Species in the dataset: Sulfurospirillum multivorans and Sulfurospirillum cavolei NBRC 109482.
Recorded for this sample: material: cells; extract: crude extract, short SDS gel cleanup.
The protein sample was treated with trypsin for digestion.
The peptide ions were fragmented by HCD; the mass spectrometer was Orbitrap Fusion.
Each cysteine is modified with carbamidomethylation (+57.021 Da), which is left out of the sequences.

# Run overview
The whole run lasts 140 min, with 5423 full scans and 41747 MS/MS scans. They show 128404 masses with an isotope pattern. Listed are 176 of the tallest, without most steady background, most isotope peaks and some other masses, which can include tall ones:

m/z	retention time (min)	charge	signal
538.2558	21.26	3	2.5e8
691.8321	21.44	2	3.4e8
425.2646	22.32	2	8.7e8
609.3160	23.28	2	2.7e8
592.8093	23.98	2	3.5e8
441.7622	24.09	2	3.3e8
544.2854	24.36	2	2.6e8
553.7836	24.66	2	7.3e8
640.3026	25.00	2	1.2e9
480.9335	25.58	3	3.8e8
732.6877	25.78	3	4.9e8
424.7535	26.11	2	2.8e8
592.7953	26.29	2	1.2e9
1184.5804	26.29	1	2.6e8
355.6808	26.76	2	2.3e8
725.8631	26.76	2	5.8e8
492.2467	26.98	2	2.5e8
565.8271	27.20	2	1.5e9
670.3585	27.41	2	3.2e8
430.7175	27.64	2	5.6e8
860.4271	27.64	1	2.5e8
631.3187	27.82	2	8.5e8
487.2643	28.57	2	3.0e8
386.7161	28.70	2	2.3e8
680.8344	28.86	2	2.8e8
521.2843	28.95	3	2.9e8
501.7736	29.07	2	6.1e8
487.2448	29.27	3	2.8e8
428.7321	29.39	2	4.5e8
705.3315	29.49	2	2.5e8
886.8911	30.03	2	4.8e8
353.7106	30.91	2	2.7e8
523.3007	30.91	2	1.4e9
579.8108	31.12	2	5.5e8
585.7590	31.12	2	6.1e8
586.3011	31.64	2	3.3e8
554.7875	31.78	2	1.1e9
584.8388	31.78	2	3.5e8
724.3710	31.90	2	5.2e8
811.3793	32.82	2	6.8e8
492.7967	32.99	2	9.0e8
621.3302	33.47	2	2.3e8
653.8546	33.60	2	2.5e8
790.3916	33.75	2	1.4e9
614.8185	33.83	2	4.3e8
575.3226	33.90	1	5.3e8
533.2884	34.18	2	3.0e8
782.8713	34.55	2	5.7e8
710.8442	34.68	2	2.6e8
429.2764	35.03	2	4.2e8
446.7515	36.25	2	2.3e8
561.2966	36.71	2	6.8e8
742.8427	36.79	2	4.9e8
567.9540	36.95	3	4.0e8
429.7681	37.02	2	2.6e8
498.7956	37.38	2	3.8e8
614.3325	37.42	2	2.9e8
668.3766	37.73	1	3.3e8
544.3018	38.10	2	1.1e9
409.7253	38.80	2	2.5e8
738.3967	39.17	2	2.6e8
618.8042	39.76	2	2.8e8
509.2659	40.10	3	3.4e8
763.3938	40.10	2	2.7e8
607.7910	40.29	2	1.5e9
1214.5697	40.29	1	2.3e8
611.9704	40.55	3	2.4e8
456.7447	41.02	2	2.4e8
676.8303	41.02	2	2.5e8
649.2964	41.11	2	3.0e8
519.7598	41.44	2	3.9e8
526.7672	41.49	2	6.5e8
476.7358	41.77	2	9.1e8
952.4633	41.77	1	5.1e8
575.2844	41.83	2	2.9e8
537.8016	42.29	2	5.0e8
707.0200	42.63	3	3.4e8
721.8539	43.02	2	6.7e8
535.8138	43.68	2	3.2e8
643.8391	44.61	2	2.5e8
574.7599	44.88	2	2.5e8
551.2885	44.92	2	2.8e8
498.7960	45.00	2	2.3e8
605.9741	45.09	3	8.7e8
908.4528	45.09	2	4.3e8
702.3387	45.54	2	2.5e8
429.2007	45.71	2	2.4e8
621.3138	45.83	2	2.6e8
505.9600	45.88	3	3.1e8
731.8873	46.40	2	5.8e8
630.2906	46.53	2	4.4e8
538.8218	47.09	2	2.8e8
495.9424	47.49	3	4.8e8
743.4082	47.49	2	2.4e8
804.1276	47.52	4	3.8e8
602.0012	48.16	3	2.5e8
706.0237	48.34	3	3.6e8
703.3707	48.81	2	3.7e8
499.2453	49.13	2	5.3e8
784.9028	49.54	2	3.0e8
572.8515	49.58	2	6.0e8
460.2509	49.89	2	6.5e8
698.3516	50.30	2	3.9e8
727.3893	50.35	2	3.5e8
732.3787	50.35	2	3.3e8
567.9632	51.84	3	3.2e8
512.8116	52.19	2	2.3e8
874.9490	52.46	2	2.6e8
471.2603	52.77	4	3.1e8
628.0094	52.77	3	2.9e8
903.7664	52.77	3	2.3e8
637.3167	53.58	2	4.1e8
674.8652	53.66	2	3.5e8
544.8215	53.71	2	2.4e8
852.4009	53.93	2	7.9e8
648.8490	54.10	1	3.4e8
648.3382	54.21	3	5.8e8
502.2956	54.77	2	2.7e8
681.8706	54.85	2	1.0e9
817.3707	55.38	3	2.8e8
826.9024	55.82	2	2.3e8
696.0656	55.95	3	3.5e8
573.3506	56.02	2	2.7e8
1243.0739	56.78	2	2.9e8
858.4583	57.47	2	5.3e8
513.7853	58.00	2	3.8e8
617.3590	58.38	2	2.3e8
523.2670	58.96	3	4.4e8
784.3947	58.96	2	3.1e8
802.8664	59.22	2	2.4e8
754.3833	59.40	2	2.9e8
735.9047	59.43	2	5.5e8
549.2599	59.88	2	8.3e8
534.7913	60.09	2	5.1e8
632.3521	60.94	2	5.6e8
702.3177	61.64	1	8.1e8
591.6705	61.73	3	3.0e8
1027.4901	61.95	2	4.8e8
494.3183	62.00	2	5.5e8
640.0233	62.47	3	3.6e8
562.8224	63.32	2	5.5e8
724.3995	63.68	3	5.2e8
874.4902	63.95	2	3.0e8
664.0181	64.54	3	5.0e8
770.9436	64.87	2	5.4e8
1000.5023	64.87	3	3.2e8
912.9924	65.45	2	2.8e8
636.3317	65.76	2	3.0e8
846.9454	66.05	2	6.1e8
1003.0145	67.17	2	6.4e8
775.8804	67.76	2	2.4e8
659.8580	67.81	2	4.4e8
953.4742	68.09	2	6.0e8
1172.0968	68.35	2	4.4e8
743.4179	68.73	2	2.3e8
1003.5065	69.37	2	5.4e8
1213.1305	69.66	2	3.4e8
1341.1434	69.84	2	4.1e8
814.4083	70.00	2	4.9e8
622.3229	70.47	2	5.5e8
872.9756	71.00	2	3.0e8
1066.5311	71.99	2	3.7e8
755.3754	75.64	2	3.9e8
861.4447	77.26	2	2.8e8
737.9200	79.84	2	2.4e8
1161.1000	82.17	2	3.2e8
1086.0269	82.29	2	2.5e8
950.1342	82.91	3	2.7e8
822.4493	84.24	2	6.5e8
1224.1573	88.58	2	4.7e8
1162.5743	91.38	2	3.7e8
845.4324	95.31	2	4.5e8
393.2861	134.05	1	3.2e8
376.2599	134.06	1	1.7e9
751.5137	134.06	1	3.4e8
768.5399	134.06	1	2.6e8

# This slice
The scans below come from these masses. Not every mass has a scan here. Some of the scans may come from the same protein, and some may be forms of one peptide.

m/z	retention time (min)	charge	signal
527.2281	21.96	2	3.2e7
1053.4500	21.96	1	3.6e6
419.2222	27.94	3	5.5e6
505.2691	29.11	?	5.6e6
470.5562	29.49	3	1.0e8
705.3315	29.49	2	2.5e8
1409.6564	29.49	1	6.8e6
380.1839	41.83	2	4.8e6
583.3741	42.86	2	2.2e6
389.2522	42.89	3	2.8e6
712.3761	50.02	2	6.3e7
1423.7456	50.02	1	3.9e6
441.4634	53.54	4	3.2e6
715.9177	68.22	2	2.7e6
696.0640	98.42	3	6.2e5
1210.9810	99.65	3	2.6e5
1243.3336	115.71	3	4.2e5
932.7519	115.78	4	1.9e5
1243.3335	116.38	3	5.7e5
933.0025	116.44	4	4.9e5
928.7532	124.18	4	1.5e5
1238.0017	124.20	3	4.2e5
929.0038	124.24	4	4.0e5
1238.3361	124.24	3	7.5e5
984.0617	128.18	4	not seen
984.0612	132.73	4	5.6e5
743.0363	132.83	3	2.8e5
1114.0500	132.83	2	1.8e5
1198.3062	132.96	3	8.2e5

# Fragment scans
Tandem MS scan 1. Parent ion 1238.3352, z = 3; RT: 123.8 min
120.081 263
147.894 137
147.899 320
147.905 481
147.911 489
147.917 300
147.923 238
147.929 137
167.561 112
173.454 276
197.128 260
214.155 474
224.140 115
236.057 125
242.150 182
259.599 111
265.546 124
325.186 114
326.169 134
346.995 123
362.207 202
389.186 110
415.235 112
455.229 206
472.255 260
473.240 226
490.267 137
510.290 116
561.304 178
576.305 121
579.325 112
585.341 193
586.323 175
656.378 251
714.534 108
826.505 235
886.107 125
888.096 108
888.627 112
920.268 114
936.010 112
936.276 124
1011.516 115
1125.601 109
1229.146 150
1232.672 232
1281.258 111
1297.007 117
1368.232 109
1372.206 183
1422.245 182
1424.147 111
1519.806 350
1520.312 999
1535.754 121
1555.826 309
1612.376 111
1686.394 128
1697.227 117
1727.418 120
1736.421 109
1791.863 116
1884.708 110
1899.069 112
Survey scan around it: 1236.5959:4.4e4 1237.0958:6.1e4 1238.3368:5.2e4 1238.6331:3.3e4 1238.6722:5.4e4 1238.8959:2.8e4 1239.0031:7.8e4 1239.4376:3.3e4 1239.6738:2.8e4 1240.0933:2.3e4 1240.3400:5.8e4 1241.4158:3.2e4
Match: QITFLAPVVTYVMTFFAGTGHTAFATLPVIAEVAK via the M+1 peak, tentative
Protein: C4-dicarboxylate transporter DcuA (dcuA, A0AA86ANN6), if the peptide is right
Fragment matches: [(826.51, "y8"), (1372.21, "y26++"), (1519.81, "y29++"), (242.15, "b2"), (490.27, "b4"), (1727.42, "y33-NH3++"), (224.14, "b2-H2O"), (325.19, "b3-H2O"), (326.17, "b3-NH3"), (472.26, "b4-H2O"), (473.24, "b4-NH3"), (585.34, "b5-H2O"), (586.32, "b5-NH3"), (656.38, "b6-H2O"), (214.16, "a2"), (362.21, "ITF internal"), (510.29, "PVIAE internal"), (120.08, "imm F"), (1520.31, "y29++ 13C")]

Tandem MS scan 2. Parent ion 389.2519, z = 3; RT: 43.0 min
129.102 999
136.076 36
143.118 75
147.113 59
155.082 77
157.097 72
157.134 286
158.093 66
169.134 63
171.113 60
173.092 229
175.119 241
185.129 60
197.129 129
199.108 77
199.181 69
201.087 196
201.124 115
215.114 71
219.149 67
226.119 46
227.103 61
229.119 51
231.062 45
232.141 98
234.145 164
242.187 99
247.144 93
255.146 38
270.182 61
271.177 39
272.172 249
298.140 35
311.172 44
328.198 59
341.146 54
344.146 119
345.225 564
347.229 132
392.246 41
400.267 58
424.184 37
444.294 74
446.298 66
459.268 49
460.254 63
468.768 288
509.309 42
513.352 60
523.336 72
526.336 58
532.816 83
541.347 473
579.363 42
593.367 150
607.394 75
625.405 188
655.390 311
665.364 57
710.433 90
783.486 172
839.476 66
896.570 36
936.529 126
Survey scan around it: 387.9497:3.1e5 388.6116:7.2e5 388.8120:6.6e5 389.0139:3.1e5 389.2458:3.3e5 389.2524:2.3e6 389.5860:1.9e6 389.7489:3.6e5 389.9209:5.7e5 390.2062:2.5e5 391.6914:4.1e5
Match: VGLIKNPVLGR, firm
Protein: C4-dicarboxylate transporter DcuA (dcuA, A0AA86ANN6)
Fragment matches: [(175.12, "y1"), (232.14, "y2"), (345.23, "y3"), (444.29, "y4"), (541.35, "y5"), (271.18, "y5++"), (655.39, "y6"), (328.20, "y6++"), (783.49, "y7"), (392.25, "y7++"), (896.57, "y8"), (157.10, "b2"), (270.18, "b3"), (625.41, "b6"), (158.09, "y1-NH3"), (215.11, "y2-NH3"), (607.39, "b6-H2O"), (129.10, "a2"), (242.19, "a3"), (143.12, "GL-CO internal"), (169.13, "PV-CO internal"), (171.11, "GL internal"), (197.13, "PV internal"), (311.17, "NPV internal")]

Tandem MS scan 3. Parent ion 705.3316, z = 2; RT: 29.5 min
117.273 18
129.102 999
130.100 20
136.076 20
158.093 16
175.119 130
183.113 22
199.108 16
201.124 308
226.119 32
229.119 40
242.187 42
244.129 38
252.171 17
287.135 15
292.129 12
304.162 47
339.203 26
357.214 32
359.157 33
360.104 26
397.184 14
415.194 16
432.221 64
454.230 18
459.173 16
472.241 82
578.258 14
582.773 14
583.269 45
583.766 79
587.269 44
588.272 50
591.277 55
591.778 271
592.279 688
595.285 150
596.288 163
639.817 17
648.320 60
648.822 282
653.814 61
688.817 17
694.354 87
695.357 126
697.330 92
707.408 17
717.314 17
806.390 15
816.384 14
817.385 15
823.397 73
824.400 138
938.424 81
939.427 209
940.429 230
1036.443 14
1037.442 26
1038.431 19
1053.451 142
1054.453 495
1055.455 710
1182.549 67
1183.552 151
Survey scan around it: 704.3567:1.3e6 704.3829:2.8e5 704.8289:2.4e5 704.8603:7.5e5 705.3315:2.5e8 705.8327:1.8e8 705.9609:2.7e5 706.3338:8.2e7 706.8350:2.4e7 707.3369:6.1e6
Match: DLKDDEVYQER, firm
Protein: C4-dicarboxylate transporter DcuA (dcuA, A0AA86ANN6)
Fragment matches: [(175.12, "y1"), (304.16, "y2"), (432.22, "y3"), (595.29, "y4"), (694.35, "y5"), (823.40, "y6"), (938.42, "y7"), (1053.45, "y8"), (591.28, "y9++"), (229.12, "b2"), (357.21, "b3"), (472.24, "b4"), (587.27, "b5"), (158.09, "y1-NH3"), (287.14, "y2-NH3"), (415.19, "y3-NH3"), (578.26, "y4-NH3"), (339.20, "b3-H2O"), (454.23, "b4-H2O"), (201.12, "a2"), (359.16, "KDD internal"), (360.10, "DDE internal"), (459.17, "DDEV internal"), (136.08, "imm Y")]

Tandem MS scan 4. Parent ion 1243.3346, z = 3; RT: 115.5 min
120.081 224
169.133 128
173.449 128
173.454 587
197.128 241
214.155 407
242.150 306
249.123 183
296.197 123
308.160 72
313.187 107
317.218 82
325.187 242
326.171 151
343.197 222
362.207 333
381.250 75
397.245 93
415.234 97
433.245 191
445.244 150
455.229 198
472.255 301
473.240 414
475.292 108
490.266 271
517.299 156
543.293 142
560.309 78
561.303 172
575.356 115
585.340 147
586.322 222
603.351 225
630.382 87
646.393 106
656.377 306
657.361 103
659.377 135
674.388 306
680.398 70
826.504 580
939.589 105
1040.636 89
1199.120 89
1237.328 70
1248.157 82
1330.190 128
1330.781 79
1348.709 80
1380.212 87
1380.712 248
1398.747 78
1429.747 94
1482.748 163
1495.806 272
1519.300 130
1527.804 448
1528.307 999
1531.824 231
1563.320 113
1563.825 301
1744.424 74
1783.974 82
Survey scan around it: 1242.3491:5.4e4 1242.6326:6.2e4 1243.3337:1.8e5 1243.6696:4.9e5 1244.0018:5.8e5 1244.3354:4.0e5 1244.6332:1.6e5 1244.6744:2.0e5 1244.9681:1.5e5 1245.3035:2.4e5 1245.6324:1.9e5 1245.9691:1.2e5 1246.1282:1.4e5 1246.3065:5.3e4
Match: QITFLAPVVTYVM(+15.99)TFFAGTGHTAFATLPVIAEVAK, good
Protein: C4-dicarboxylate transporter DcuA (dcuA, A0AA86ANN6)
Fragment matches: [(317.22, "y3"), (517.30, "y5"), (630.38, "y6"), (826.50, "y8"), (939.59, "y9"), (1040.64, "y10"), (1248.16, "y24++"), (1380.21, "y26++"), (1429.75, "y27++"), (1527.80, "y29++"), (1563.32, "y30++"), (242.15, "b2"), (343.20, "b3"), (490.27, "b4"), (603.35, "b5"), (674.39, "b6"), (1495.81, "y29-CH4SO++"), (1519.30, "y29-NH3++"), (325.19, "b3-H2O"), (326.17, "b3-NH3"), (472.26, "b4-H2O"), (473.24, "b4-NH3"), (585.34, "b5-H2O"), (586.32, "b5-NH3"), (656.38, "b6-H2O"), (657.36, "b6-NH3"), (1563.83, "b14-NH3"), (214.16, "a2"), (575.36, "a5"), (646.39, "a6"), (1237.33, "precursor-H2O+++"), (169.13, "PV-CO internal"), (197.13, "PV internal"), (249.12, "TF internal"), (296.20, "PVV internal"), (362.21, "ITF internal"), (381.25, "LAPV internal"), (397.25, "PVVT internal"), (433.25, "TFLA internal"), (475.29, "ITFL internal"), (560.31, "PVVTY internal"), (659.38, "PVVTYV internal"), (120.08, "imm F"), (1380.71, "y26++ 13C"), (1528.31, "y29++ 13C")]

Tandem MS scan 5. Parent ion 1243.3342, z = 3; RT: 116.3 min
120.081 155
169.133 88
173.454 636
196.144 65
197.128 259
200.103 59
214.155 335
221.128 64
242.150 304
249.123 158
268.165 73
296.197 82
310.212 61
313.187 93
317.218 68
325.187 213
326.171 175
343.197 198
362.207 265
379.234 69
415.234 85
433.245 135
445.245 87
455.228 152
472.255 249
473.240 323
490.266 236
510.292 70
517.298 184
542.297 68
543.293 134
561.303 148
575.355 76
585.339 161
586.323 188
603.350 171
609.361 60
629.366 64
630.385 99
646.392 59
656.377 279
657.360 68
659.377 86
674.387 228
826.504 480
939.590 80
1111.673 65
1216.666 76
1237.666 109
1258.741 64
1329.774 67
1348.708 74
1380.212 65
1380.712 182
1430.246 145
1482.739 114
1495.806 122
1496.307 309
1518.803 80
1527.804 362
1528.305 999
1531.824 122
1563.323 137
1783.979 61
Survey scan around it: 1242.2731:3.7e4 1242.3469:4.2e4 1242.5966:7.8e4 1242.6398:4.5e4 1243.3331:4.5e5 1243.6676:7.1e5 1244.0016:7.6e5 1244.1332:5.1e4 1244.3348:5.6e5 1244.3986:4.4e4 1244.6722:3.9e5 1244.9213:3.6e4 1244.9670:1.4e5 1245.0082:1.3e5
Same precursor as scan 4. Recurring here: that scan's y3, y5, y6, y8, y9, y26++, y29++ and y30++.
Match: QITFLAPVVTYVM(+15.99)TFFAGTGHTAFATLPVIAEVAK, good
Protein: C4-dicarboxylate transporter DcuA (dcuA, A0AA86ANN6)
Fragment matches: [(317.22, "y3"), (517.30, "y5"), (630.39, "y6"), (826.50, "y8"), (939.59, "y9"), (1111.67, "y11"), (1258.74, "y12"), (1329.77, "y13"), (1380.21, "y26++"), (1527.80, "y29++"), (1563.32, "y30++"), (242.15, "b2"), (343.20, "b3"), (490.27, "b4"), (603.35, "b5"), (674.39, "b6"), (1495.81, "y29-CH4SO++"), (1518.80, "y29-H2O++"), (325.19, "b3-H2O"), (326.17, "b3-NH3"), (472.26, "b4-H2O"), (473.24, "b4-NH3"), (585.34, "b5-H2O"), (586.32, "b5-NH3"), (656.38, "b6-H2O"), (657.36, "b6-NH3"), (1216.67, "b11-NH3"), (214.16, "a2"), (575.36, "a5"), (646.39, "a6"), (1237.67, "precursor-NH3+++"), (169.13, "PV-CO internal"), (197.13, "PV internal"), (221.13, "TF-CO internal"), (249.12, "TF internal"), (268.17, "APV internal"), (296.20, "PVV internal"), (310.21, "LPV internal"), (362.21, "ITF internal"), (433.25, "TFLA internal"), (510.29, "PVIAE internal"), (609.36, "PVIAEV internal"), (659.38, "PVVTYV internal"), (120.08, "imm F"), (1380.71, "y26++ 13C"), (1496.31, "y29-CH4SO++ 13C"), (1528.31, "y29++ 13C")]

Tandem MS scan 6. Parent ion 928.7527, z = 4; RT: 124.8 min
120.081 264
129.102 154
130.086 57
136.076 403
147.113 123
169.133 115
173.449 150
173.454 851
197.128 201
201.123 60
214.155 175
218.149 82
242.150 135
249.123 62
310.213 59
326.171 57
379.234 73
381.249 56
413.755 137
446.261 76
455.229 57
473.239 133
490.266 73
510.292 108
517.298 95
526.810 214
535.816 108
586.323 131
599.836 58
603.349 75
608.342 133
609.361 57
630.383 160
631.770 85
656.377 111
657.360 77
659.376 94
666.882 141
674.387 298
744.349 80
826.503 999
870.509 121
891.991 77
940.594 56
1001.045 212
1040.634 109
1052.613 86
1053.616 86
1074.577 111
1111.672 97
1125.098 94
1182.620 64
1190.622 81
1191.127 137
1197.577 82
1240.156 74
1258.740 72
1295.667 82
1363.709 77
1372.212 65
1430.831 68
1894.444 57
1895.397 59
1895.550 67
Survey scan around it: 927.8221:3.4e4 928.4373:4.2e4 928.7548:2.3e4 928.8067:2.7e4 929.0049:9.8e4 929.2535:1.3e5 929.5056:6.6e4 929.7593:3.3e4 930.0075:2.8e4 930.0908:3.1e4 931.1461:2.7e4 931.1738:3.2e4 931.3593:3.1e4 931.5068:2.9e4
Compared with scan 5, the neutral mass is about 16.00 Da lighter. Recurring here: that scan's b4, b5, b6, y5, y6, y8, y11 and y12. Moved by the same mass, divided by the ion's charge: scan 5's y26++ to 1372.21.
Match: QITFLAPVVTYVMTFFAGTGHTAFATLPVIAEVAK, firm
Protein: C4-dicarboxylate transporter DcuA (dcuA, A0AA86ANN6)
Fragment matches: [(147.11, "y1"), (218.15, "y2"), (446.26, "y4"), (517.30, "y5"), (630.38, "y6"), (826.50, "y8"), (413.76, "y8++"), (1040.63, "y10"), (1111.67, "y11"), (1258.74, "y12"), (1430.83, "y14"), (891.99, "y18++"), (1001.05, "y20++"), (1074.58, "y21++"), (1125.10, "y22++"), (1190.62, "y23++"), (1240.16, "y24++"), (1372.21, "y26++"), (242.15, "b2"), (490.27, "b4"), (603.35, "b5"), (674.39, "b6"), (870.51, "b8"), (129.10, "y1-H2O"), (130.09, "y1-NH3"), (201.12, "y2-NH3"), (1363.71, "y26-NH3++"), (326.17, "b3-NH3"), (473.24, "b4-NH3"), (586.32, "b5-NH3"), (656.38, "b6-H2O"), (657.36, "b6-NH3"), (1052.61, "b10-H2O"), (214.16, "a2"), (169.13, "PV-CO internal"), (197.13, "PV internal"), (249.12, "TF internal"), (310.21, "LPV internal"), (381.25, "LAPV internal"), (510.29, "PVIAE internal"), (609.36, "PVIAEV internal"), (659.38, "PVVTYV internal"), (120.08, "imm F"), (136.08, "imm Y"), (1053.62, "b10-H2O 13C"), (1191.13, "y23++ 13C")]

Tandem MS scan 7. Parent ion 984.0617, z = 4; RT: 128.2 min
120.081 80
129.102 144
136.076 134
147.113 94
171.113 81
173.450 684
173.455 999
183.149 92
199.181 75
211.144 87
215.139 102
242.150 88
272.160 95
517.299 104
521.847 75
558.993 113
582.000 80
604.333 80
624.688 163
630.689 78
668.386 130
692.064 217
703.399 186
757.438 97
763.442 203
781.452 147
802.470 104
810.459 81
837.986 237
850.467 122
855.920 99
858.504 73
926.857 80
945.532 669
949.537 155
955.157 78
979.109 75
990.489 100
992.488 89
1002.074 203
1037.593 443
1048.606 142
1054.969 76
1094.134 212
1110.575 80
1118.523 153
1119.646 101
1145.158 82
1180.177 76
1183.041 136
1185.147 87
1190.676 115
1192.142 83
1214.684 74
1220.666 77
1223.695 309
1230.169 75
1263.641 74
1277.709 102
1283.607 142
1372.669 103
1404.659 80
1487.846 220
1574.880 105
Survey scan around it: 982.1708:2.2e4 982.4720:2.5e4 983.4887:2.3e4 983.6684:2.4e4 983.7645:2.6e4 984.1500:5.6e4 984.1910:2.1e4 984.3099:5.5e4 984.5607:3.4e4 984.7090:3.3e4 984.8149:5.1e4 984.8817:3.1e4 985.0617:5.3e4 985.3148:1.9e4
Match: EQGIRPSRPLSIAVVASQIAITASPISAAVVFVSGALEK, firm
Protein: C4-dicarboxylate transporter DcuA (dcuA, A0AA86ANN6)
Fragment matches: [(147.11, "y1"), (517.30, "y5"), (604.33, "y6"), (703.40, "y7"), (850.47, "y8"), (949.54, "y9"), (1048.61, "y10"), (1119.65, "y11"), (1190.68, "y12"), (1277.71, "y13"), (1487.85, "y15"), (1574.88, "y16"), (802.47, "b15++"), (837.99, "b16++"), (558.99, "b16+++"), (945.53, "b18++"), (630.69, "b18+++"), (1002.07, "b19++"), (668.39, "b19+++"), (1037.59, "b20++"), (692.06, "b20+++"), (1094.13, "b21++"), (763.44, "b22+++"), (1180.18, "b23++"), (1223.70, "b24++"), (129.10, "y1-H2O"), (1214.68, "b24-H2O++"), (171.11, "GI internal"), (183.15, "PL-CO internal"), (211.14, "PL internal"), (215.14, "IT internal"), (242.15, "QI internal"), (272.16, "SIA internal"), (120.08, "imm F")]

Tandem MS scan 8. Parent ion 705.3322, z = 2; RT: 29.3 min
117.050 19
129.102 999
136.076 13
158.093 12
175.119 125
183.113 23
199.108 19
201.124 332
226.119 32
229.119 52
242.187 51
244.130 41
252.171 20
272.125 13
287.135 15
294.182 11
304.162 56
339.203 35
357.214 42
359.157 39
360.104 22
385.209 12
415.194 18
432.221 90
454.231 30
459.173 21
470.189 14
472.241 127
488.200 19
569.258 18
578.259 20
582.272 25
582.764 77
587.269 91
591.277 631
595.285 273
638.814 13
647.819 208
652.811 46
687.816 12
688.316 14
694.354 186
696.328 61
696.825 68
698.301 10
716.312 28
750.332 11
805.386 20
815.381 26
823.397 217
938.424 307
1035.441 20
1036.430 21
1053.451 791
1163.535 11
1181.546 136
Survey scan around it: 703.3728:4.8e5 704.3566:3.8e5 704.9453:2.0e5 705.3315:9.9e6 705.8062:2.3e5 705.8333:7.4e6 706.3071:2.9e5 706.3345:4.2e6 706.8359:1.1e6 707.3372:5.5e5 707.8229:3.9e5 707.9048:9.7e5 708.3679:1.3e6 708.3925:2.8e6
The same precursor as scan 3 and at about the same time. Shared peaks include scan 3's y2, y3, y4, y5, y6, y7, y8 and y9++.
Match: DLKDDEVYQER, firm
Protein: C4-dicarboxylate transporter DcuA (dcuA, A0AA86ANN6)
Fragment matches: [(175.12, "y1"), (304.16, "y2"), (432.22, "y3"), (595.29, "y4"), (694.35, "y5"), (823.40, "y6"), (938.42, "y7"), (1053.45, "y8"), (1181.55, "y9"), (591.28, "y9++"), (647.82, "y10++"), (229.12, "b2"), (357.21, "b3"), (472.24, "b4"), (587.27, "b5"), (716.31, "b6"), (815.38, "b7"), (158.09, "y1-NH3"), (287.14, "y2-NH3"), (415.19, "y3-NH3"), (578.26, "y4-NH3"), (805.39, "y6-H2O"), (1035.44, "y8-H2O"), (1036.43, "y8-NH3"), (1163.54, "y9-H2O"), (582.27, "y9-H2O++"), (582.76, "y9-NH3++"), (638.81, "y10-H2O++"), (339.20, "b3-H2O"), (454.23, "b4-H2O"), (569.26, "b5-H2O"), (698.30, "b6-H2O"), (201.12, "a2"), (688.32, "a6"), (696.33, "precursor-H2O++"), (696.83, "precursor-NH3++"), (242.19, "LK internal"), (244.13, "KD internal"), (359.16, "KDD internal"), (360.10, "DDE internal"), (459.17, "DDEV internal"), (488.20, "KDDE internal"), (136.08, "imm Y")]

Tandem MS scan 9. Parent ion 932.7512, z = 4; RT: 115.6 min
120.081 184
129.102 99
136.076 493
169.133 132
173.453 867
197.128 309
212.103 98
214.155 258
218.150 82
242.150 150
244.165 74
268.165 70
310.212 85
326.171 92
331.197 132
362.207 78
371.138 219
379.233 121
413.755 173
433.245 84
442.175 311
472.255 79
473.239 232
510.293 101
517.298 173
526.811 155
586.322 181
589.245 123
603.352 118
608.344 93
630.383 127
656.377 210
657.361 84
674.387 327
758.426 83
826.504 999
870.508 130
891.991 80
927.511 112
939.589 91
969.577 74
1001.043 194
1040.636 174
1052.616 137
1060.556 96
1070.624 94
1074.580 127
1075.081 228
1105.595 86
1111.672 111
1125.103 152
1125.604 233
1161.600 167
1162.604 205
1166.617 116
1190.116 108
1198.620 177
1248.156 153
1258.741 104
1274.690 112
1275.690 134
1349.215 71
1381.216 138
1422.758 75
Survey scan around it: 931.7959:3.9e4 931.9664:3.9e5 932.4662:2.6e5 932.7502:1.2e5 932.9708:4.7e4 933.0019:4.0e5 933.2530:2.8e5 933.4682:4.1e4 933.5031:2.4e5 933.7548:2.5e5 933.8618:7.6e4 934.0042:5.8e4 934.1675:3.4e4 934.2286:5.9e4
Same neutral mass as scan 5, at another charge. Recurring here: that scan's b5, b6, y5, y6, y8, y9, y11 and y12.
Match: QITFLAPVVTYVM(+15.99)TFFAGTGHTAFATLPVIAEVAK, firm
Protein: C4-dicarboxylate transporter DcuA (dcuA, A0AA86ANN6)
Fragment matches: [(218.15, "y2"), (517.30, "y5"), (630.38, "y6"), (826.50, "y8"), (413.76, "y8++"), (939.59, "y9"), (1040.64, "y10"), (1111.67, "y11"), (1258.74, "y12"), (891.99, "y18++"), (927.51, "y19++"), (1001.04, "y20++"), (1074.58, "y21++"), (1125.10, "y22++"), (1198.62, "y23++"), (1248.16, "y24++"), (242.15, "b2"), (603.35, "b5"), (674.39, "b6"), (870.51, "b8"), (969.58, "b9"), (1070.62, "b10"), (129.10, "y1-H2O"), (1166.62, "y23-CH4SO++"), (1190.12, "y23-NH3++"), (326.17, "b3-NH3"), (472.26, "b4-H2O"), (473.24, "b4-NH3"), (586.32, "b5-NH3"), (656.38, "b6-H2O"), (657.36, "b6-NH3"), (1052.62, "b10-H2O"), (214.16, "a2"), (169.13, "PV-CO internal"), (197.13, "PV internal"), (268.17, "APV internal"), (310.21, "LPV internal"), (362.21, "ITF internal"), (433.25, "TFLA internal"), (510.29, "PVIAE internal"), (120.08, "imm F"), (136.08, "imm Y"), (1075.08, "y21++ 13C"), (1125.60, "y22++ 13C")]

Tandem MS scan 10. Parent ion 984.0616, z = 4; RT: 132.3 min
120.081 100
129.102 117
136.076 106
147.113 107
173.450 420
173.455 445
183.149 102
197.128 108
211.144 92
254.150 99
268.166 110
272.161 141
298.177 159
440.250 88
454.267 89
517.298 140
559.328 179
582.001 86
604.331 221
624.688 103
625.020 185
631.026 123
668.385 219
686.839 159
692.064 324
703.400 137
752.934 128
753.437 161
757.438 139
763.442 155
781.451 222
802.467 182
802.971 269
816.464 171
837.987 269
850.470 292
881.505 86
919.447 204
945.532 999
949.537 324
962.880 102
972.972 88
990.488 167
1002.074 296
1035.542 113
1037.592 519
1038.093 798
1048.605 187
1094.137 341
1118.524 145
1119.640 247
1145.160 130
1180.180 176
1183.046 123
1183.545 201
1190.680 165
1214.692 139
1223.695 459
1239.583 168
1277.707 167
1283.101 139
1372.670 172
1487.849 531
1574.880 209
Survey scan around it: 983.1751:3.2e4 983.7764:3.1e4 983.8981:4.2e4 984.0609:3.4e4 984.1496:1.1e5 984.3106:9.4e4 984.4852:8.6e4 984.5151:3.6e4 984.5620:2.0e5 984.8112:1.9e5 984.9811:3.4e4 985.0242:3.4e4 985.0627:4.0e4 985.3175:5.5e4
The same precursor as scan 7, but 4 min later. The peaks in common include that scan's y8, y9, y10, y11, y12, y13, y15 and y16.
Match: EQGIRPSRPLSIAVVASQIAITASPISAAVVFVSGALEK, firm
Protein: C4-dicarboxylate transporter DcuA (dcuA, A0AA86ANN6)
Fragment matches: [(147.11, "y1"), (517.30, "y5"), (604.33, "y6"), (703.40, "y7"), (850.47, "y8"), (949.54, "y9"), (1048.61, "y10"), (1119.64, "y11"), (1190.68, "y12"), (1277.71, "y13"), (1487.85, "y15"), (1574.88, "y16"), (752.93, "b14++"), (802.47, "b15++"), (837.99, "b16++"), (881.51, "b17++"), (945.53, "b18++"), (1002.07, "b19++"), (668.39, "b19+++"), (1037.59, "b20++"), (692.06, "b20+++"), (1094.14, "b21++"), (763.44, "b22+++"), (1180.18, "b23++"), (1223.70, "b24++"), (129.10, "y1-H2O"), (1214.69, "b24-H2O++"), (183.15, "PL-CO internal"), (211.14, "PL internal"), (254.15, "SIA-H2O internal"), (272.16, "SIA internal"), (298.18, "PLS internal"), (440.25, "PISAA internal"), (120.08, "imm F"), (753.44, "b14++ 13C"), (802.97, "b15++ 13C"), (1038.09, "b20++ 13C")]

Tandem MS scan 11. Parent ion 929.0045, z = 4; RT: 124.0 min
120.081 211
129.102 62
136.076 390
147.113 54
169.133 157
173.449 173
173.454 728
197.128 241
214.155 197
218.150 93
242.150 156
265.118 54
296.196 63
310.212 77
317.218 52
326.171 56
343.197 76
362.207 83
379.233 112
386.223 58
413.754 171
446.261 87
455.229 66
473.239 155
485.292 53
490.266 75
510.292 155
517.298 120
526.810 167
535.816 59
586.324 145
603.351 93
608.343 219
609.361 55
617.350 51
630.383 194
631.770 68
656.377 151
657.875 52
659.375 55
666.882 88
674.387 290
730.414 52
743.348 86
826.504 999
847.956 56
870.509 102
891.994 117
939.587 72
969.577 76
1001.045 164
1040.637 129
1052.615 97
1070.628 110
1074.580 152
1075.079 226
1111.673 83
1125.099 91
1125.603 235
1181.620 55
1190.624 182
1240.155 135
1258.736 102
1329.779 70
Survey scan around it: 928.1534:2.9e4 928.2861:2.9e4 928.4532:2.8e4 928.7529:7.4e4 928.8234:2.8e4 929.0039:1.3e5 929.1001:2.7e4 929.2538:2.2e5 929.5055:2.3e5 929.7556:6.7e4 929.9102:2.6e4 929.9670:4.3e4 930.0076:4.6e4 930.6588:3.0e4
Match: QITFLAPVVTYVMTFFAGTGHTAFATLPVIAEVAK via the M+1 peak, firm
Protein: C4-dicarboxylate transporter DcuA (dcuA, A0AA86ANN6)
Fragment matches: [(147.11, "y1"), (218.15, "y2"), (317.22, "y3"), (446.26, "y4"), (517.30, "y5"), (630.38, "y6"), (826.50, "y8"), (413.75, "y8++"), (939.59, "y9"), (1040.64, "y10"), (1111.67, "y11"), (1258.74, "y12"), (1329.78, "y13"), (891.99, "y18++"), (1001.05, "y20++"), (1074.58, "y21++"), (1125.10, "y22++"), (1190.62, "y23++"), (1240.16, "y24++"), (242.15, "b2"), (343.20, "b3"), (490.27, "b4"), (603.35, "b5"), (674.39, "b6"), (870.51, "b8"), (969.58, "b9"), (1070.63, "b10"), (129.10, "y1-H2O"), (1181.62, "y23-H2O++"), (326.17, "b3-NH3"), (473.24, "b4-NH3"), (586.32, "b5-NH3"), (656.38, "b6-H2O"), (1052.62, "b10-H2O"), (214.16, "a2"), (169.13, "PV-CO internal"), (197.13, "PV internal"), (265.12, "TY internal"), (296.20, "PVV internal"), (310.21, "LPV internal"), (362.21, "ITF internal"), (510.29, "PVIAE internal"), (609.36, "PVIAEV internal"), (659.38, "PVVTYV internal"), (120.08, "imm F"), (136.08, "imm Y"), (1075.08, "y21++ 13C"), (1125.60, "y22++ 13C")]

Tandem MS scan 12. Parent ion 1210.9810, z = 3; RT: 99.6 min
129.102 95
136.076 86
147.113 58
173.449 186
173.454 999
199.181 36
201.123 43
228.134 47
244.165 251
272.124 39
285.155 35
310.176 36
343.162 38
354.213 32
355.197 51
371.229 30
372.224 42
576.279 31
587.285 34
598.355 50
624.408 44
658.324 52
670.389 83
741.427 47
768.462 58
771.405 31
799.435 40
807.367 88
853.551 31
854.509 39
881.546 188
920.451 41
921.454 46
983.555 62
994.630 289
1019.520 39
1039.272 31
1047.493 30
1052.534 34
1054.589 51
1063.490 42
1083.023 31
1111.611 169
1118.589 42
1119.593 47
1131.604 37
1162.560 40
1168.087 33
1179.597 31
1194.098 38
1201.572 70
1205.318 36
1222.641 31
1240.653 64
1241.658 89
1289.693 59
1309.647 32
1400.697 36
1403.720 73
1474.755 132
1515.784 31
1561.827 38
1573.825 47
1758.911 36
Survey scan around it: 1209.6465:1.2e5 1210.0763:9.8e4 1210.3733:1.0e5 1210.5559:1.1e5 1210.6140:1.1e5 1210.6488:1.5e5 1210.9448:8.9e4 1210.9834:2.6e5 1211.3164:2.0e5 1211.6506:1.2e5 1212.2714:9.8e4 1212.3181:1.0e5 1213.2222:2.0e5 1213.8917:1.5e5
Match: unassigned

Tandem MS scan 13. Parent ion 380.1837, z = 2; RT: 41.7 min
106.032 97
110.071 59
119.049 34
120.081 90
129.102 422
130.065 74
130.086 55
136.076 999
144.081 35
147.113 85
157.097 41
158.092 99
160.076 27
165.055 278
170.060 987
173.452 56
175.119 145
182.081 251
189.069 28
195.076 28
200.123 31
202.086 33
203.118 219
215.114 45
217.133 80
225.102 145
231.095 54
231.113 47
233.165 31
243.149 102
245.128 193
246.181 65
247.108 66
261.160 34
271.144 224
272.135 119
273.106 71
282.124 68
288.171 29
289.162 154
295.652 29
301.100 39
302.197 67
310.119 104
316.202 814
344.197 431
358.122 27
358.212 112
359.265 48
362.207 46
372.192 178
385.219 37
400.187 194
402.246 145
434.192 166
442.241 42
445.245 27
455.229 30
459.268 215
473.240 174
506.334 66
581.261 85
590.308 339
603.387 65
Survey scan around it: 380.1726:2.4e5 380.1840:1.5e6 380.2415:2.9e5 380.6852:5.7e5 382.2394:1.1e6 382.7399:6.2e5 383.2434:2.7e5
Match: unassigned

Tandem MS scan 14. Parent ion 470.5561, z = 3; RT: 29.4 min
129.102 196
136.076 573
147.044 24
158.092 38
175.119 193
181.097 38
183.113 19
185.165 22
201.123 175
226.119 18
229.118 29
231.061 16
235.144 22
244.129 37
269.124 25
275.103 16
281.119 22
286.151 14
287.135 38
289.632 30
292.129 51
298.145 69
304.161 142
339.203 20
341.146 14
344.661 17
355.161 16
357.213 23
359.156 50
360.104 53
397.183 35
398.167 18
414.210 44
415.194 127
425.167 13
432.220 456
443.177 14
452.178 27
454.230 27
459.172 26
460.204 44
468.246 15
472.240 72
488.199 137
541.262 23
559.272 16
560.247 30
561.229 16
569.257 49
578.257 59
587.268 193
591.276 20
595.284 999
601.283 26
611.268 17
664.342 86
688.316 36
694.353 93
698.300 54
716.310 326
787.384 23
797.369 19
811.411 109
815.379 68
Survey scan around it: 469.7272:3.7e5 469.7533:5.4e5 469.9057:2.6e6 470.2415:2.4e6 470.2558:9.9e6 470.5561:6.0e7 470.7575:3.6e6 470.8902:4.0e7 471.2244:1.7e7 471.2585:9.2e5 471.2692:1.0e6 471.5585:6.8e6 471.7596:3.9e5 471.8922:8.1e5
The same neutral mass as scan 3, at another charge and at about the same time. Recurring here: that scan's b4, b5, y1, y2, y3, y4, y5 and y9++.
Match: DLKDDEVYQER, firm
Protein: C4-dicarboxylate transporter DcuA (dcuA, A0AA86ANN6)
Fragment matches: [(175.12, "y1"), (304.16, "y2"), (432.22, "y3"), (595.28, "y4"), (298.15, "y4++"), (694.35, "y5"), (591.28, "y9++"), (229.12, "b2"), (357.21, "b3"), (472.24, "b4"), (587.27, "b5"), (716.31, "b6"), (815.38, "b7"), (158.09, "y1-NH3"), (286.15, "y2-H2O"), (287.14, "y2-NH3"), (414.21, "y3-H2O"), (415.19, "y3-NH3"), (578.26, "y4-NH3"), (289.63, "y4-NH3++"), (339.20, "b3-H2O"), (454.23, "b4-H2O"), (569.26, "b5-H2O"), (698.30, "b6-H2O"), (797.37, "b7-H2O"), (201.12, "a2"), (559.27, "a5"), (688.32, "a6"), (787.38, "a7"), (231.06, "DD internal"), (244.13, "KD internal"), (292.13, "YQ internal"), (359.16, "KDD internal"), (360.10, "DDE internal"), (459.17, "DDEV internal"), (488.20, "KDDE internal"), (136.08, "imm Y")]

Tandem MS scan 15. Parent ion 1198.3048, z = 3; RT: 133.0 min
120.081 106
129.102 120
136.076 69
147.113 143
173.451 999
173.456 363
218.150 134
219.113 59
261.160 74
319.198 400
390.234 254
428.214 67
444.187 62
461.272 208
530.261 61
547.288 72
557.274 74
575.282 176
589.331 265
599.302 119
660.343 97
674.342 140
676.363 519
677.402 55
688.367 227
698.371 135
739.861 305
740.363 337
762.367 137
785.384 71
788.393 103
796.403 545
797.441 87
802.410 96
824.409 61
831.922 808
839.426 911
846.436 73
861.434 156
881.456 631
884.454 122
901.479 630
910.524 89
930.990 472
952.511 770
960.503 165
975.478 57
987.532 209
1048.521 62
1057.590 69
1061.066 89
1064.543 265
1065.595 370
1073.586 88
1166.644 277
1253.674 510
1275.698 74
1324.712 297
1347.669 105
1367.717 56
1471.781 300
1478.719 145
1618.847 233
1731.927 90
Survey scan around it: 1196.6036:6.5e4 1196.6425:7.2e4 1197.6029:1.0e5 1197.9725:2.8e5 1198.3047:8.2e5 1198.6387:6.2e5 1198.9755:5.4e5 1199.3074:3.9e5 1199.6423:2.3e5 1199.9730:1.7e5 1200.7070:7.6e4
Match: AFAGDLLNVYPWMLAVVLFFASTLLYSQAATAK via the M+1 peak, firm
Protein: C4-dicarboxylate transporter DcuA (dcuA, A0AA86ANN6)
Fragment matches: [(147.11, "y1"), (218.15, "y2"), (319.20, "y3"), (390.23, "y4"), (461.27, "y5"), (589.33, "y6"), (676.36, "y7"), (839.43, "y8"), (952.51, "y9"), (1065.60, "y10"), (1166.64, "y11"), (1253.67, "y12"), (1324.71, "y13"), (1471.78, "y14"), (1618.85, "y15"), (1731.93, "y16"), (1057.59, "y20++"), (219.11, "b2"), (575.28, "b6"), (688.37, "b7"), (802.41, "b8"), (901.48, "b9"), (1064.54, "b10"), (1347.67, "b12"), (1478.72, "b13"), (129.10, "y1-H2O"), (444.19, "b5-H2O"), (557.27, "b6-H2O"), (785.38, "b8-NH3"), (884.45, "b9-NH3"), (547.29, "a6"), (261.16, "LF internal"), (599.30, "PWMLA internal"), (698.37, "PWMLAV internal"), (120.08, "imm F"), (136.08, "imm Y")]

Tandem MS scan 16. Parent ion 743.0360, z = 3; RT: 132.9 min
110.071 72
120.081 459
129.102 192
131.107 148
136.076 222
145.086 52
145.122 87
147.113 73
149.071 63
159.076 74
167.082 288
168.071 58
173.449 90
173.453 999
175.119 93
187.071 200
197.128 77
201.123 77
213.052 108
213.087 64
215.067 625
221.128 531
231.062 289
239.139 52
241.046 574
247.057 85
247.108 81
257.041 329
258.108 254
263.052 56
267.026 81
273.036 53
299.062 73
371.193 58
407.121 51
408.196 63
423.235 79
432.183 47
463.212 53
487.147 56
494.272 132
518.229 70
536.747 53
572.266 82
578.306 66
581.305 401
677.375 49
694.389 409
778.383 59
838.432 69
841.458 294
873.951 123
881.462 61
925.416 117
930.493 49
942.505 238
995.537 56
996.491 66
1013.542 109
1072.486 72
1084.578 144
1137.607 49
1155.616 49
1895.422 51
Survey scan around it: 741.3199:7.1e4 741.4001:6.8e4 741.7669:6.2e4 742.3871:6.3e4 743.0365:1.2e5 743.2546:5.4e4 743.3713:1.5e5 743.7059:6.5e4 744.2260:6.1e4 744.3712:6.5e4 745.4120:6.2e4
Match: DAAIM(+15.99)LFM(+15.99)FAAATFISAFTR, firm
Protein: C4-dicarboxylate transporter DcuA (dcuA, A0AA86ANN6)
Fragment matches: [(175.12, "y1"), (423.24, "y3"), (494.27, "y4"), (581.31, "y5"), (694.39, "y6"), (841.46, "y7"), (942.51, "y8"), (1013.54, "y9"), (1084.58, "y10"), (1155.62, "y11"), (187.07, "b2"), (258.11, "b3"), (371.19, "b4"), (518.23, "b5"), (778.38, "b7"), (925.42, "b8"), (1072.49, "b9"), (995.54, "y9-H2O"), (1137.61, "y11-H2O"), (159.08, "a2"), (408.20, "M(+15.99)LF internal"), (120.08, "imm F")]
Likely co-fragmented peptide: VHVGNNVGIGVDHTIYALIDGFVQFQR, 4+, precursor 742.89. Ions: y4 578.31, y5 677.38, y7 881.46, y8 996.49

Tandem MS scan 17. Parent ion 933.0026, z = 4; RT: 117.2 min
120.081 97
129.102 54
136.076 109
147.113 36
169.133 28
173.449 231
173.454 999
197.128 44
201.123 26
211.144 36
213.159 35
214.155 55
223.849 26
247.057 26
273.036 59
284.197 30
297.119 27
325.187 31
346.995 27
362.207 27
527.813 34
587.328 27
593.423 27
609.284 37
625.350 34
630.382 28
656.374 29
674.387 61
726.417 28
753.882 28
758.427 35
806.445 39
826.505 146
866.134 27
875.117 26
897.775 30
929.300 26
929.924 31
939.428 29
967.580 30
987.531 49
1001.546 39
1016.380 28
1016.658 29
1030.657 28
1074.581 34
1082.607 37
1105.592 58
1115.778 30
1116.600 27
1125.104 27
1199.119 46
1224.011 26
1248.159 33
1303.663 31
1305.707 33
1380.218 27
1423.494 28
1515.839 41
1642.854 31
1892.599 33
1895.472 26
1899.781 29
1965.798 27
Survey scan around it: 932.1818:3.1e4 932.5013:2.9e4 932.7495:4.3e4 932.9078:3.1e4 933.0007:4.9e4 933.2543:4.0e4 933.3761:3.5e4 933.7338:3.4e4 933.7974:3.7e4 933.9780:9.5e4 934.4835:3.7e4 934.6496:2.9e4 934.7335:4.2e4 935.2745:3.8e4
Match: QITFLAPVVTYVM(+15.99)TFFAGTGHTAFATLPVIAEVAK via the M+1 peak, tentative
Protein: C4-dicarboxylate transporter DcuA (dcuA, A0AA86ANN6), if the peptide is right
Fragment matches: [(147.11, "y1"), (630.38, "y6"), (826.51, "y8"), (1074.58, "y21++"), (1125.10, "y22++"), (1248.16, "y24++"), (1380.22, "y26++"), (674.39, "b6"), (129.10, "y1-H2O"), (201.12, "y2-NH3"), (1116.60, "y22-NH3++"), (325.19, "b3-H2O"), (656.37, "b6-H2O"), (214.16, "a2"), (284.20, "VIA internal"), (362.21, "ITF internal"), (120.08, "imm F"), (136.08, "imm Y")]

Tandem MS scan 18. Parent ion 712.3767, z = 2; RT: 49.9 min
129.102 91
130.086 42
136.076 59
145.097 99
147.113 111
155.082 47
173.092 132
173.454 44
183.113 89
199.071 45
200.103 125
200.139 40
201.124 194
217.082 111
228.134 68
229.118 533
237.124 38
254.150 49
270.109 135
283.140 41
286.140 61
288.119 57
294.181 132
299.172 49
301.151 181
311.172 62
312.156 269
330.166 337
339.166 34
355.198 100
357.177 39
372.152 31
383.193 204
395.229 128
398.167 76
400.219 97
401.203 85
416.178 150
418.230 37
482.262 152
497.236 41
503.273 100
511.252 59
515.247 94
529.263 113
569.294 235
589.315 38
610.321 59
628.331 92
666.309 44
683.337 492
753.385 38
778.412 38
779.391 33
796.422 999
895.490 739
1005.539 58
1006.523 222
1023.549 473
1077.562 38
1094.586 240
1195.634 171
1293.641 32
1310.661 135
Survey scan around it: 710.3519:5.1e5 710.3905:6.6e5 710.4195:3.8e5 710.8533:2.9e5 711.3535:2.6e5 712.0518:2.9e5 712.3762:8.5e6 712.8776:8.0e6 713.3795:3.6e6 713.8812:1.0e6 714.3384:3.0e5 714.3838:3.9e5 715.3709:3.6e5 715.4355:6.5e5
Match: IDTAQVLNSSTFK, firm
Protein: C4-dicarboxylate transporter DcuA (dcuA, A0AA86ANN6)
Fragment matches: [(147.11, "y1"), (294.18, "y2"), (395.23, "y3"), (482.26, "y4"), (569.29, "y5"), (683.34, "y6"), (796.42, "y7"), (895.49, "y8"), (1023.55, "y9"), (1094.59, "y10"), (1195.63, "y11"), (1310.66, "y12"), (229.12, "b2"), (330.17, "b3"), (401.20, "b4"), (529.26, "b5"), (628.33, "b6"), (129.10, "y1-H2O"), (130.09, "y1-NH3"), (666.31, "y6-NH3"), (778.41, "y7-H2O"), (779.39, "y7-NH3"), (1005.54, "y9-H2O"), (1006.52, "y9-NH3"), (503.27, "y9-H2O++"), (1077.56, "y10-NH3"), (589.32, "y11-H2O++"), (1293.64, "y12-NH3"), (312.16, "b3-H2O"), (383.19, "b4-H2O"), (511.25, "b5-H2O"), (610.32, "b6-H2O"), (201.12, "a2"), (145.10, "TA-CO internal"), (155.08, "TA-H2O internal"), (173.09, "TA internal"), (199.07, "DT-H2O internal"), (200.10, "AQ internal"), (200.14, "QV-CO internal"), (217.08, "DT internal"), (228.13, "QV internal"), (270.11, "DTA-H2O internal"), (283.14, "TAQ-H2O internal"), (288.12, "DTA internal"), (299.17, "AQV internal"), (301.15, "TAQ internal"), (400.22, "TAQV internal"), (416.18, "DTAQ internal")]

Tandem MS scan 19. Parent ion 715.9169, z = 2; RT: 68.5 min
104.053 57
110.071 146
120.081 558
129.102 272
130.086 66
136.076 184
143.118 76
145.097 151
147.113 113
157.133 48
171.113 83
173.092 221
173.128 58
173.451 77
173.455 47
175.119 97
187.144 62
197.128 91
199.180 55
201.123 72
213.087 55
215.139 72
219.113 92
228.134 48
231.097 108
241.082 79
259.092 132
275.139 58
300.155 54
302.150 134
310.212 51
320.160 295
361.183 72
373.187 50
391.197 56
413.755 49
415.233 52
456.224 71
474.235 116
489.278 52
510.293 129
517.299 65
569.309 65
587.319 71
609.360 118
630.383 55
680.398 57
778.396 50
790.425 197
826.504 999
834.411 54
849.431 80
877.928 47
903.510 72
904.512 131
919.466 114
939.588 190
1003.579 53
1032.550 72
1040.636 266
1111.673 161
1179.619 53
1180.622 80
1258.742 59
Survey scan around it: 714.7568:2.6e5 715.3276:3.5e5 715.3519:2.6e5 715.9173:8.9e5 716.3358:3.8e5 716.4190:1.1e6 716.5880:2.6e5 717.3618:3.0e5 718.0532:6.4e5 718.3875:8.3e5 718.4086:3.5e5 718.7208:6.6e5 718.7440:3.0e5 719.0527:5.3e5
Against scan 6, the neutral mass is about 2281.16 Da lighter. Shared peaks include scan 6's y1, y5, y6, y8, y8++, y10, y11 and y12.
Match: TAFATLPVIAEVAK, firm
Protein: C4-dicarboxylate transporter DcuA (dcuA, A0AA86ANN6)
Fragment matches: [(147.11, "y1"), (517.30, "y5"), (630.38, "y6"), (826.50, "y8"), (413.76, "y8++"), (939.59, "y9"), (1040.64, "y10"), (1111.67, "y11"), (1258.74, "y12"), (173.09, "b2"), (320.16, "b3"), (391.20, "b4"), (129.10, "y1-H2O"), (130.09, "y1-NH3"), (201.12, "y2-NH3"), (302.15, "b3-H2O"), (373.19, "b4-H2O"), (474.24, "b5-H2O"), (587.32, "b6-H2O"), (145.10, "a2"), (143.12, "VA-CO internal"), (171.11, "VA internal"), (187.14, "TL-CO internal"), (197.13, "PV internal"), (215.14, "TL internal"), (219.11, "AF internal"), (300.16, "AEV internal"), (310.21, "LPV internal"), (510.29, "PVIAE internal"), (609.36, "PVIAEV internal"), (120.08, "imm F")]

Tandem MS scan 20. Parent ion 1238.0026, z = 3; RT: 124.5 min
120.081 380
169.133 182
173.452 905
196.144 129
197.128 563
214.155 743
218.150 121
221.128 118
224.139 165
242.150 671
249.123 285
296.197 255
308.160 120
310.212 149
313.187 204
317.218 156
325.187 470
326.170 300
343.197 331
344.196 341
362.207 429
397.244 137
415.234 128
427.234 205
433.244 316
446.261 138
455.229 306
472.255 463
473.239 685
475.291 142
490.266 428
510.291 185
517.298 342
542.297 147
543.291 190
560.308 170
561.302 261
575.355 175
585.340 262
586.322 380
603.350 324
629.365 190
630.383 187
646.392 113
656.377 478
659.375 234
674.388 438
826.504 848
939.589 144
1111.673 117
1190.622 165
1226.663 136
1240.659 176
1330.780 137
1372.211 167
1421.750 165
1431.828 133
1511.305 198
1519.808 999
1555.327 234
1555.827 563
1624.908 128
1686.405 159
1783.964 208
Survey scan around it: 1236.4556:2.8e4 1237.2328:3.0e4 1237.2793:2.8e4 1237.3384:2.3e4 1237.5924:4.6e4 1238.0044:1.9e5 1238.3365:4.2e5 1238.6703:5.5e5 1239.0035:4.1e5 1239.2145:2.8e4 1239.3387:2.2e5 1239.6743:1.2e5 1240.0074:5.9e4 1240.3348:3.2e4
Same neutral mass as scan 6, at another charge and at about the same time. The peaks in common include scan 6's y2, y4, y5, y6, y8, y11, y23++ and y26++.
Match: QITFLAPVVTYVMTFFAGTGHTAFATLPVIAEVAK, firm
Protein: C4-dicarboxylate transporter DcuA (dcuA, A0AA86ANN6)
Fragment matches: [(218.15, "y2"), (317.22, "y3"), (446.26, "y4"), (517.30, "y5"), (630.38, "y6"), (826.50, "y8"), (939.59, "y9"), (1111.67, "y11"), (1624.91, "y16"), (1190.62, "y23++"), (1372.21, "y26++"), (1421.75, "y27++"), (1519.81, "y29++"), (1555.33, "y30++"), (242.15, "b2"), (343.20, "b3"), (490.27, "b4"), (603.35, "b5"), (674.39, "b6"), (1511.31, "y29-NH3++"), (1783.96, "y34-NH3++"), (224.14, "b2-H2O"), (325.19, "b3-H2O"), (326.17, "b3-NH3"), (472.26, "b4-H2O"), (473.24, "b4-NH3"), (585.34, "b5-H2O"), (586.32, "b5-NH3"), (656.38, "b6-H2O"), (214.16, "a2"), (575.36, "a5"), (646.39, "a6"), (169.13, "PV-CO internal"), (197.13, "PV internal"), (221.13, "TF-CO internal"), (249.12, "TF internal"), (296.20, "PVV internal"), (310.21, "LPV internal"), (344.20, "ITF-H2O internal"), (362.21, "ITF internal"), (397.24, "PVVT internal"), (433.24, "TFLA internal"), (475.29, "ITFL internal"), (510.29, "PVIAE internal"), (560.31, "PVVTY internal"), (659.38, "PVVTYV internal"), (120.08, "imm F"), (1555.83, "y30++ 13C")]

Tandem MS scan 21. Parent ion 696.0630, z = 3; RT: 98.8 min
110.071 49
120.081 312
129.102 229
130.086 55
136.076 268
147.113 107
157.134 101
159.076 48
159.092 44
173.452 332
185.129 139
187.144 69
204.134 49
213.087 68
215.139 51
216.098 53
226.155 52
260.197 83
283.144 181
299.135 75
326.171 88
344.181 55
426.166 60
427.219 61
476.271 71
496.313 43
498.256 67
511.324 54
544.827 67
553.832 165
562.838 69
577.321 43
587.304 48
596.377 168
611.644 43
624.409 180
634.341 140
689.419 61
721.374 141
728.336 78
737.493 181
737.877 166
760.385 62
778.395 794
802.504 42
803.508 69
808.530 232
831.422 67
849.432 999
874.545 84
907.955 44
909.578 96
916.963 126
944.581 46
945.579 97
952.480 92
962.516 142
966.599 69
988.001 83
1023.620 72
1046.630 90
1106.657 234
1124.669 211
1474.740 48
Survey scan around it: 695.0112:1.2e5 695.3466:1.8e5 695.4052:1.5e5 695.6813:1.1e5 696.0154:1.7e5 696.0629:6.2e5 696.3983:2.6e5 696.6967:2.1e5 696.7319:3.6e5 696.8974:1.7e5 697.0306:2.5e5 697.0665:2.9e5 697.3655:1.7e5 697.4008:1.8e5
Match: unassigned

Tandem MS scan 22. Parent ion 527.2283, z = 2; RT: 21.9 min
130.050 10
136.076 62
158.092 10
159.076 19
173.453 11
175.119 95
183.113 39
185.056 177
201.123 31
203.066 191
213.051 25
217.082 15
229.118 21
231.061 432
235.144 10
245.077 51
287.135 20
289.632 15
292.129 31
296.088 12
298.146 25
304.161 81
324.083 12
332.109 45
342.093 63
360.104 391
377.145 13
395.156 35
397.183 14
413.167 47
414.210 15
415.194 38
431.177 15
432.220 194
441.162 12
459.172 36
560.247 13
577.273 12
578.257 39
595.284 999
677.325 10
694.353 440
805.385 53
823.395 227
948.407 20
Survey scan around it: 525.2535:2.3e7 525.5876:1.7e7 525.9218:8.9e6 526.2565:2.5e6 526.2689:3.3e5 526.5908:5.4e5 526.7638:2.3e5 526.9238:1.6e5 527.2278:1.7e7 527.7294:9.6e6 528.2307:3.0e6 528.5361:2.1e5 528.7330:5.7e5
Compared with scan 14, the neutral mass is about 356.20 Da lighter. The peaks in common include that scan's y1, y2, y3, y4, y4++ and y5. Shifted by that mass: scan 14's b5 to 231.06 (b2 here), b6 to 360.10 (b3 here), b7 to 459.17 (b4 here).
Match: DDEVYQER, firm
Protein: C4-dicarboxylate transporter DcuA (dcuA, A0AA86ANN6)
Fragment matches: [(175.12, "y1"), (304.16, "y2"), (432.22, "y3"), (595.28, "y4"), (298.15, "y4++"), (694.35, "y5"), (823.40, "y6"), (231.06, "b2"), (360.10, "b3"), (459.17, "b4"), (158.09, "y1-NH3"), (287.14, "y2-NH3"), (414.21, "y3-H2O"), (415.19, "y3-NH3"), (577.27, "y4-H2O"), (578.26, "y4-NH3"), (289.63, "y4-NH3++"), (677.33, "y5-NH3"), (805.39, "y6-H2O"), (213.05, "b2-H2O"), (342.09, "b3-H2O"), (441.16, "b4-H2O"), (203.07, "a2"), (332.11, "a3"), (431.18, "a4"), (201.12, "EV-CO internal"), (217.08, "DE-CO internal"), (229.12, "EV internal"), (245.08, "DE internal"), (292.13, "YQ internal"), (136.08, "imm Y")]

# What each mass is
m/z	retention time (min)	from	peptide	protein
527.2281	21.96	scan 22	DDEVYQER	dcuA
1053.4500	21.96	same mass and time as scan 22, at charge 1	DDEVYQER	dcuA
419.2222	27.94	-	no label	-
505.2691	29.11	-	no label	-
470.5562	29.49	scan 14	DLKDDEVYQER	dcuA
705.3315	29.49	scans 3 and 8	DLKDDEVYQER	dcuA
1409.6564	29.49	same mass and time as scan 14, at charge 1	DLKDDEVYQER	dcuA
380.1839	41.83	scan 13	no label	-
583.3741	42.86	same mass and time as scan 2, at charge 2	VGLIKNPVLGR	dcuA
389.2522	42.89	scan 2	VGLIKNPVLGR	dcuA
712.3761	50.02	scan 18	IDTAQVLNSSTFK	dcuA
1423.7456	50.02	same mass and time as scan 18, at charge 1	IDTAQVLNSSTFK	dcuA
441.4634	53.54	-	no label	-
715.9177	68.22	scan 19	TAFATLPVIAEVAK	dcuA
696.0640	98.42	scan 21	no label	-
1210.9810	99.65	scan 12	no label	-
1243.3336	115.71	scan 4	QITFLAPVVTYVM(+15.99)TFFAGTGHTAFATLPVIAEVAK	dcuA
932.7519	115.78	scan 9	QITFLAPVVTYVM(+15.99)TFFAGTGHTAFATLPVIAEVAK	dcuA
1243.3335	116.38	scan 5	QITFLAPVVTYVM(+15.99)TFFAGTGHTAFATLPVIAEVAK	dcuA
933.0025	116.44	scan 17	QITFLAPVVTYVM(+15.99)TFFAGTGHTAFATLPVIAEVAK via the M+1 peak (uncertain)	dcuA, if the peptide is right
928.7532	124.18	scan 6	QITFLAPVVTYVMTFFAGTGHTAFATLPVIAEVAK	dcuA
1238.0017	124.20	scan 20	QITFLAPVVTYVMTFFAGTGHTAFATLPVIAEVAK	dcuA
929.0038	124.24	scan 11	QITFLAPVVTYVMTFFAGTGHTAFATLPVIAEVAK via the M+1 peak	dcuA
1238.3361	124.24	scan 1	QITFLAPVVTYVMTFFAGTGHTAFATLPVIAEVAK via the M+1 peak (uncertain)	dcuA, if the peptide is right
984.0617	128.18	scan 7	EQGIRPSRPLSIAVVASQIAITASPISAAVVFVSGALEK	dcuA
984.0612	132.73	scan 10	EQGIRPSRPLSIAVVASQIAITASPISAAVVFVSGALEK	dcuA
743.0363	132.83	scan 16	DAAIM(+15.99)LFM(+15.99)FAAATFISAFTR	dcuA
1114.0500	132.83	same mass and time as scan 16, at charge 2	DAAIM(+15.99)LFM(+15.99)FAAATFISAFTR	dcuA
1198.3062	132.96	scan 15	AFAGDLLNVYPWMLAVVLFFASTLLYSQAATAK via the M+1 peak	dcuA

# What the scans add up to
- Scans 2, 3, 4, 5, 6, 7, 8, 9, 10, 11, 14, 15, 16, 18, 19, 20 and 22: 9 peptides of C4-dicarboxylate transporter DcuA (dcuA, A0AA86ANN6). These scans cover residues 87-160, 193-203, 248-291 and 320-352 of its 433 residues. Scans 1 and 17 may belong here too.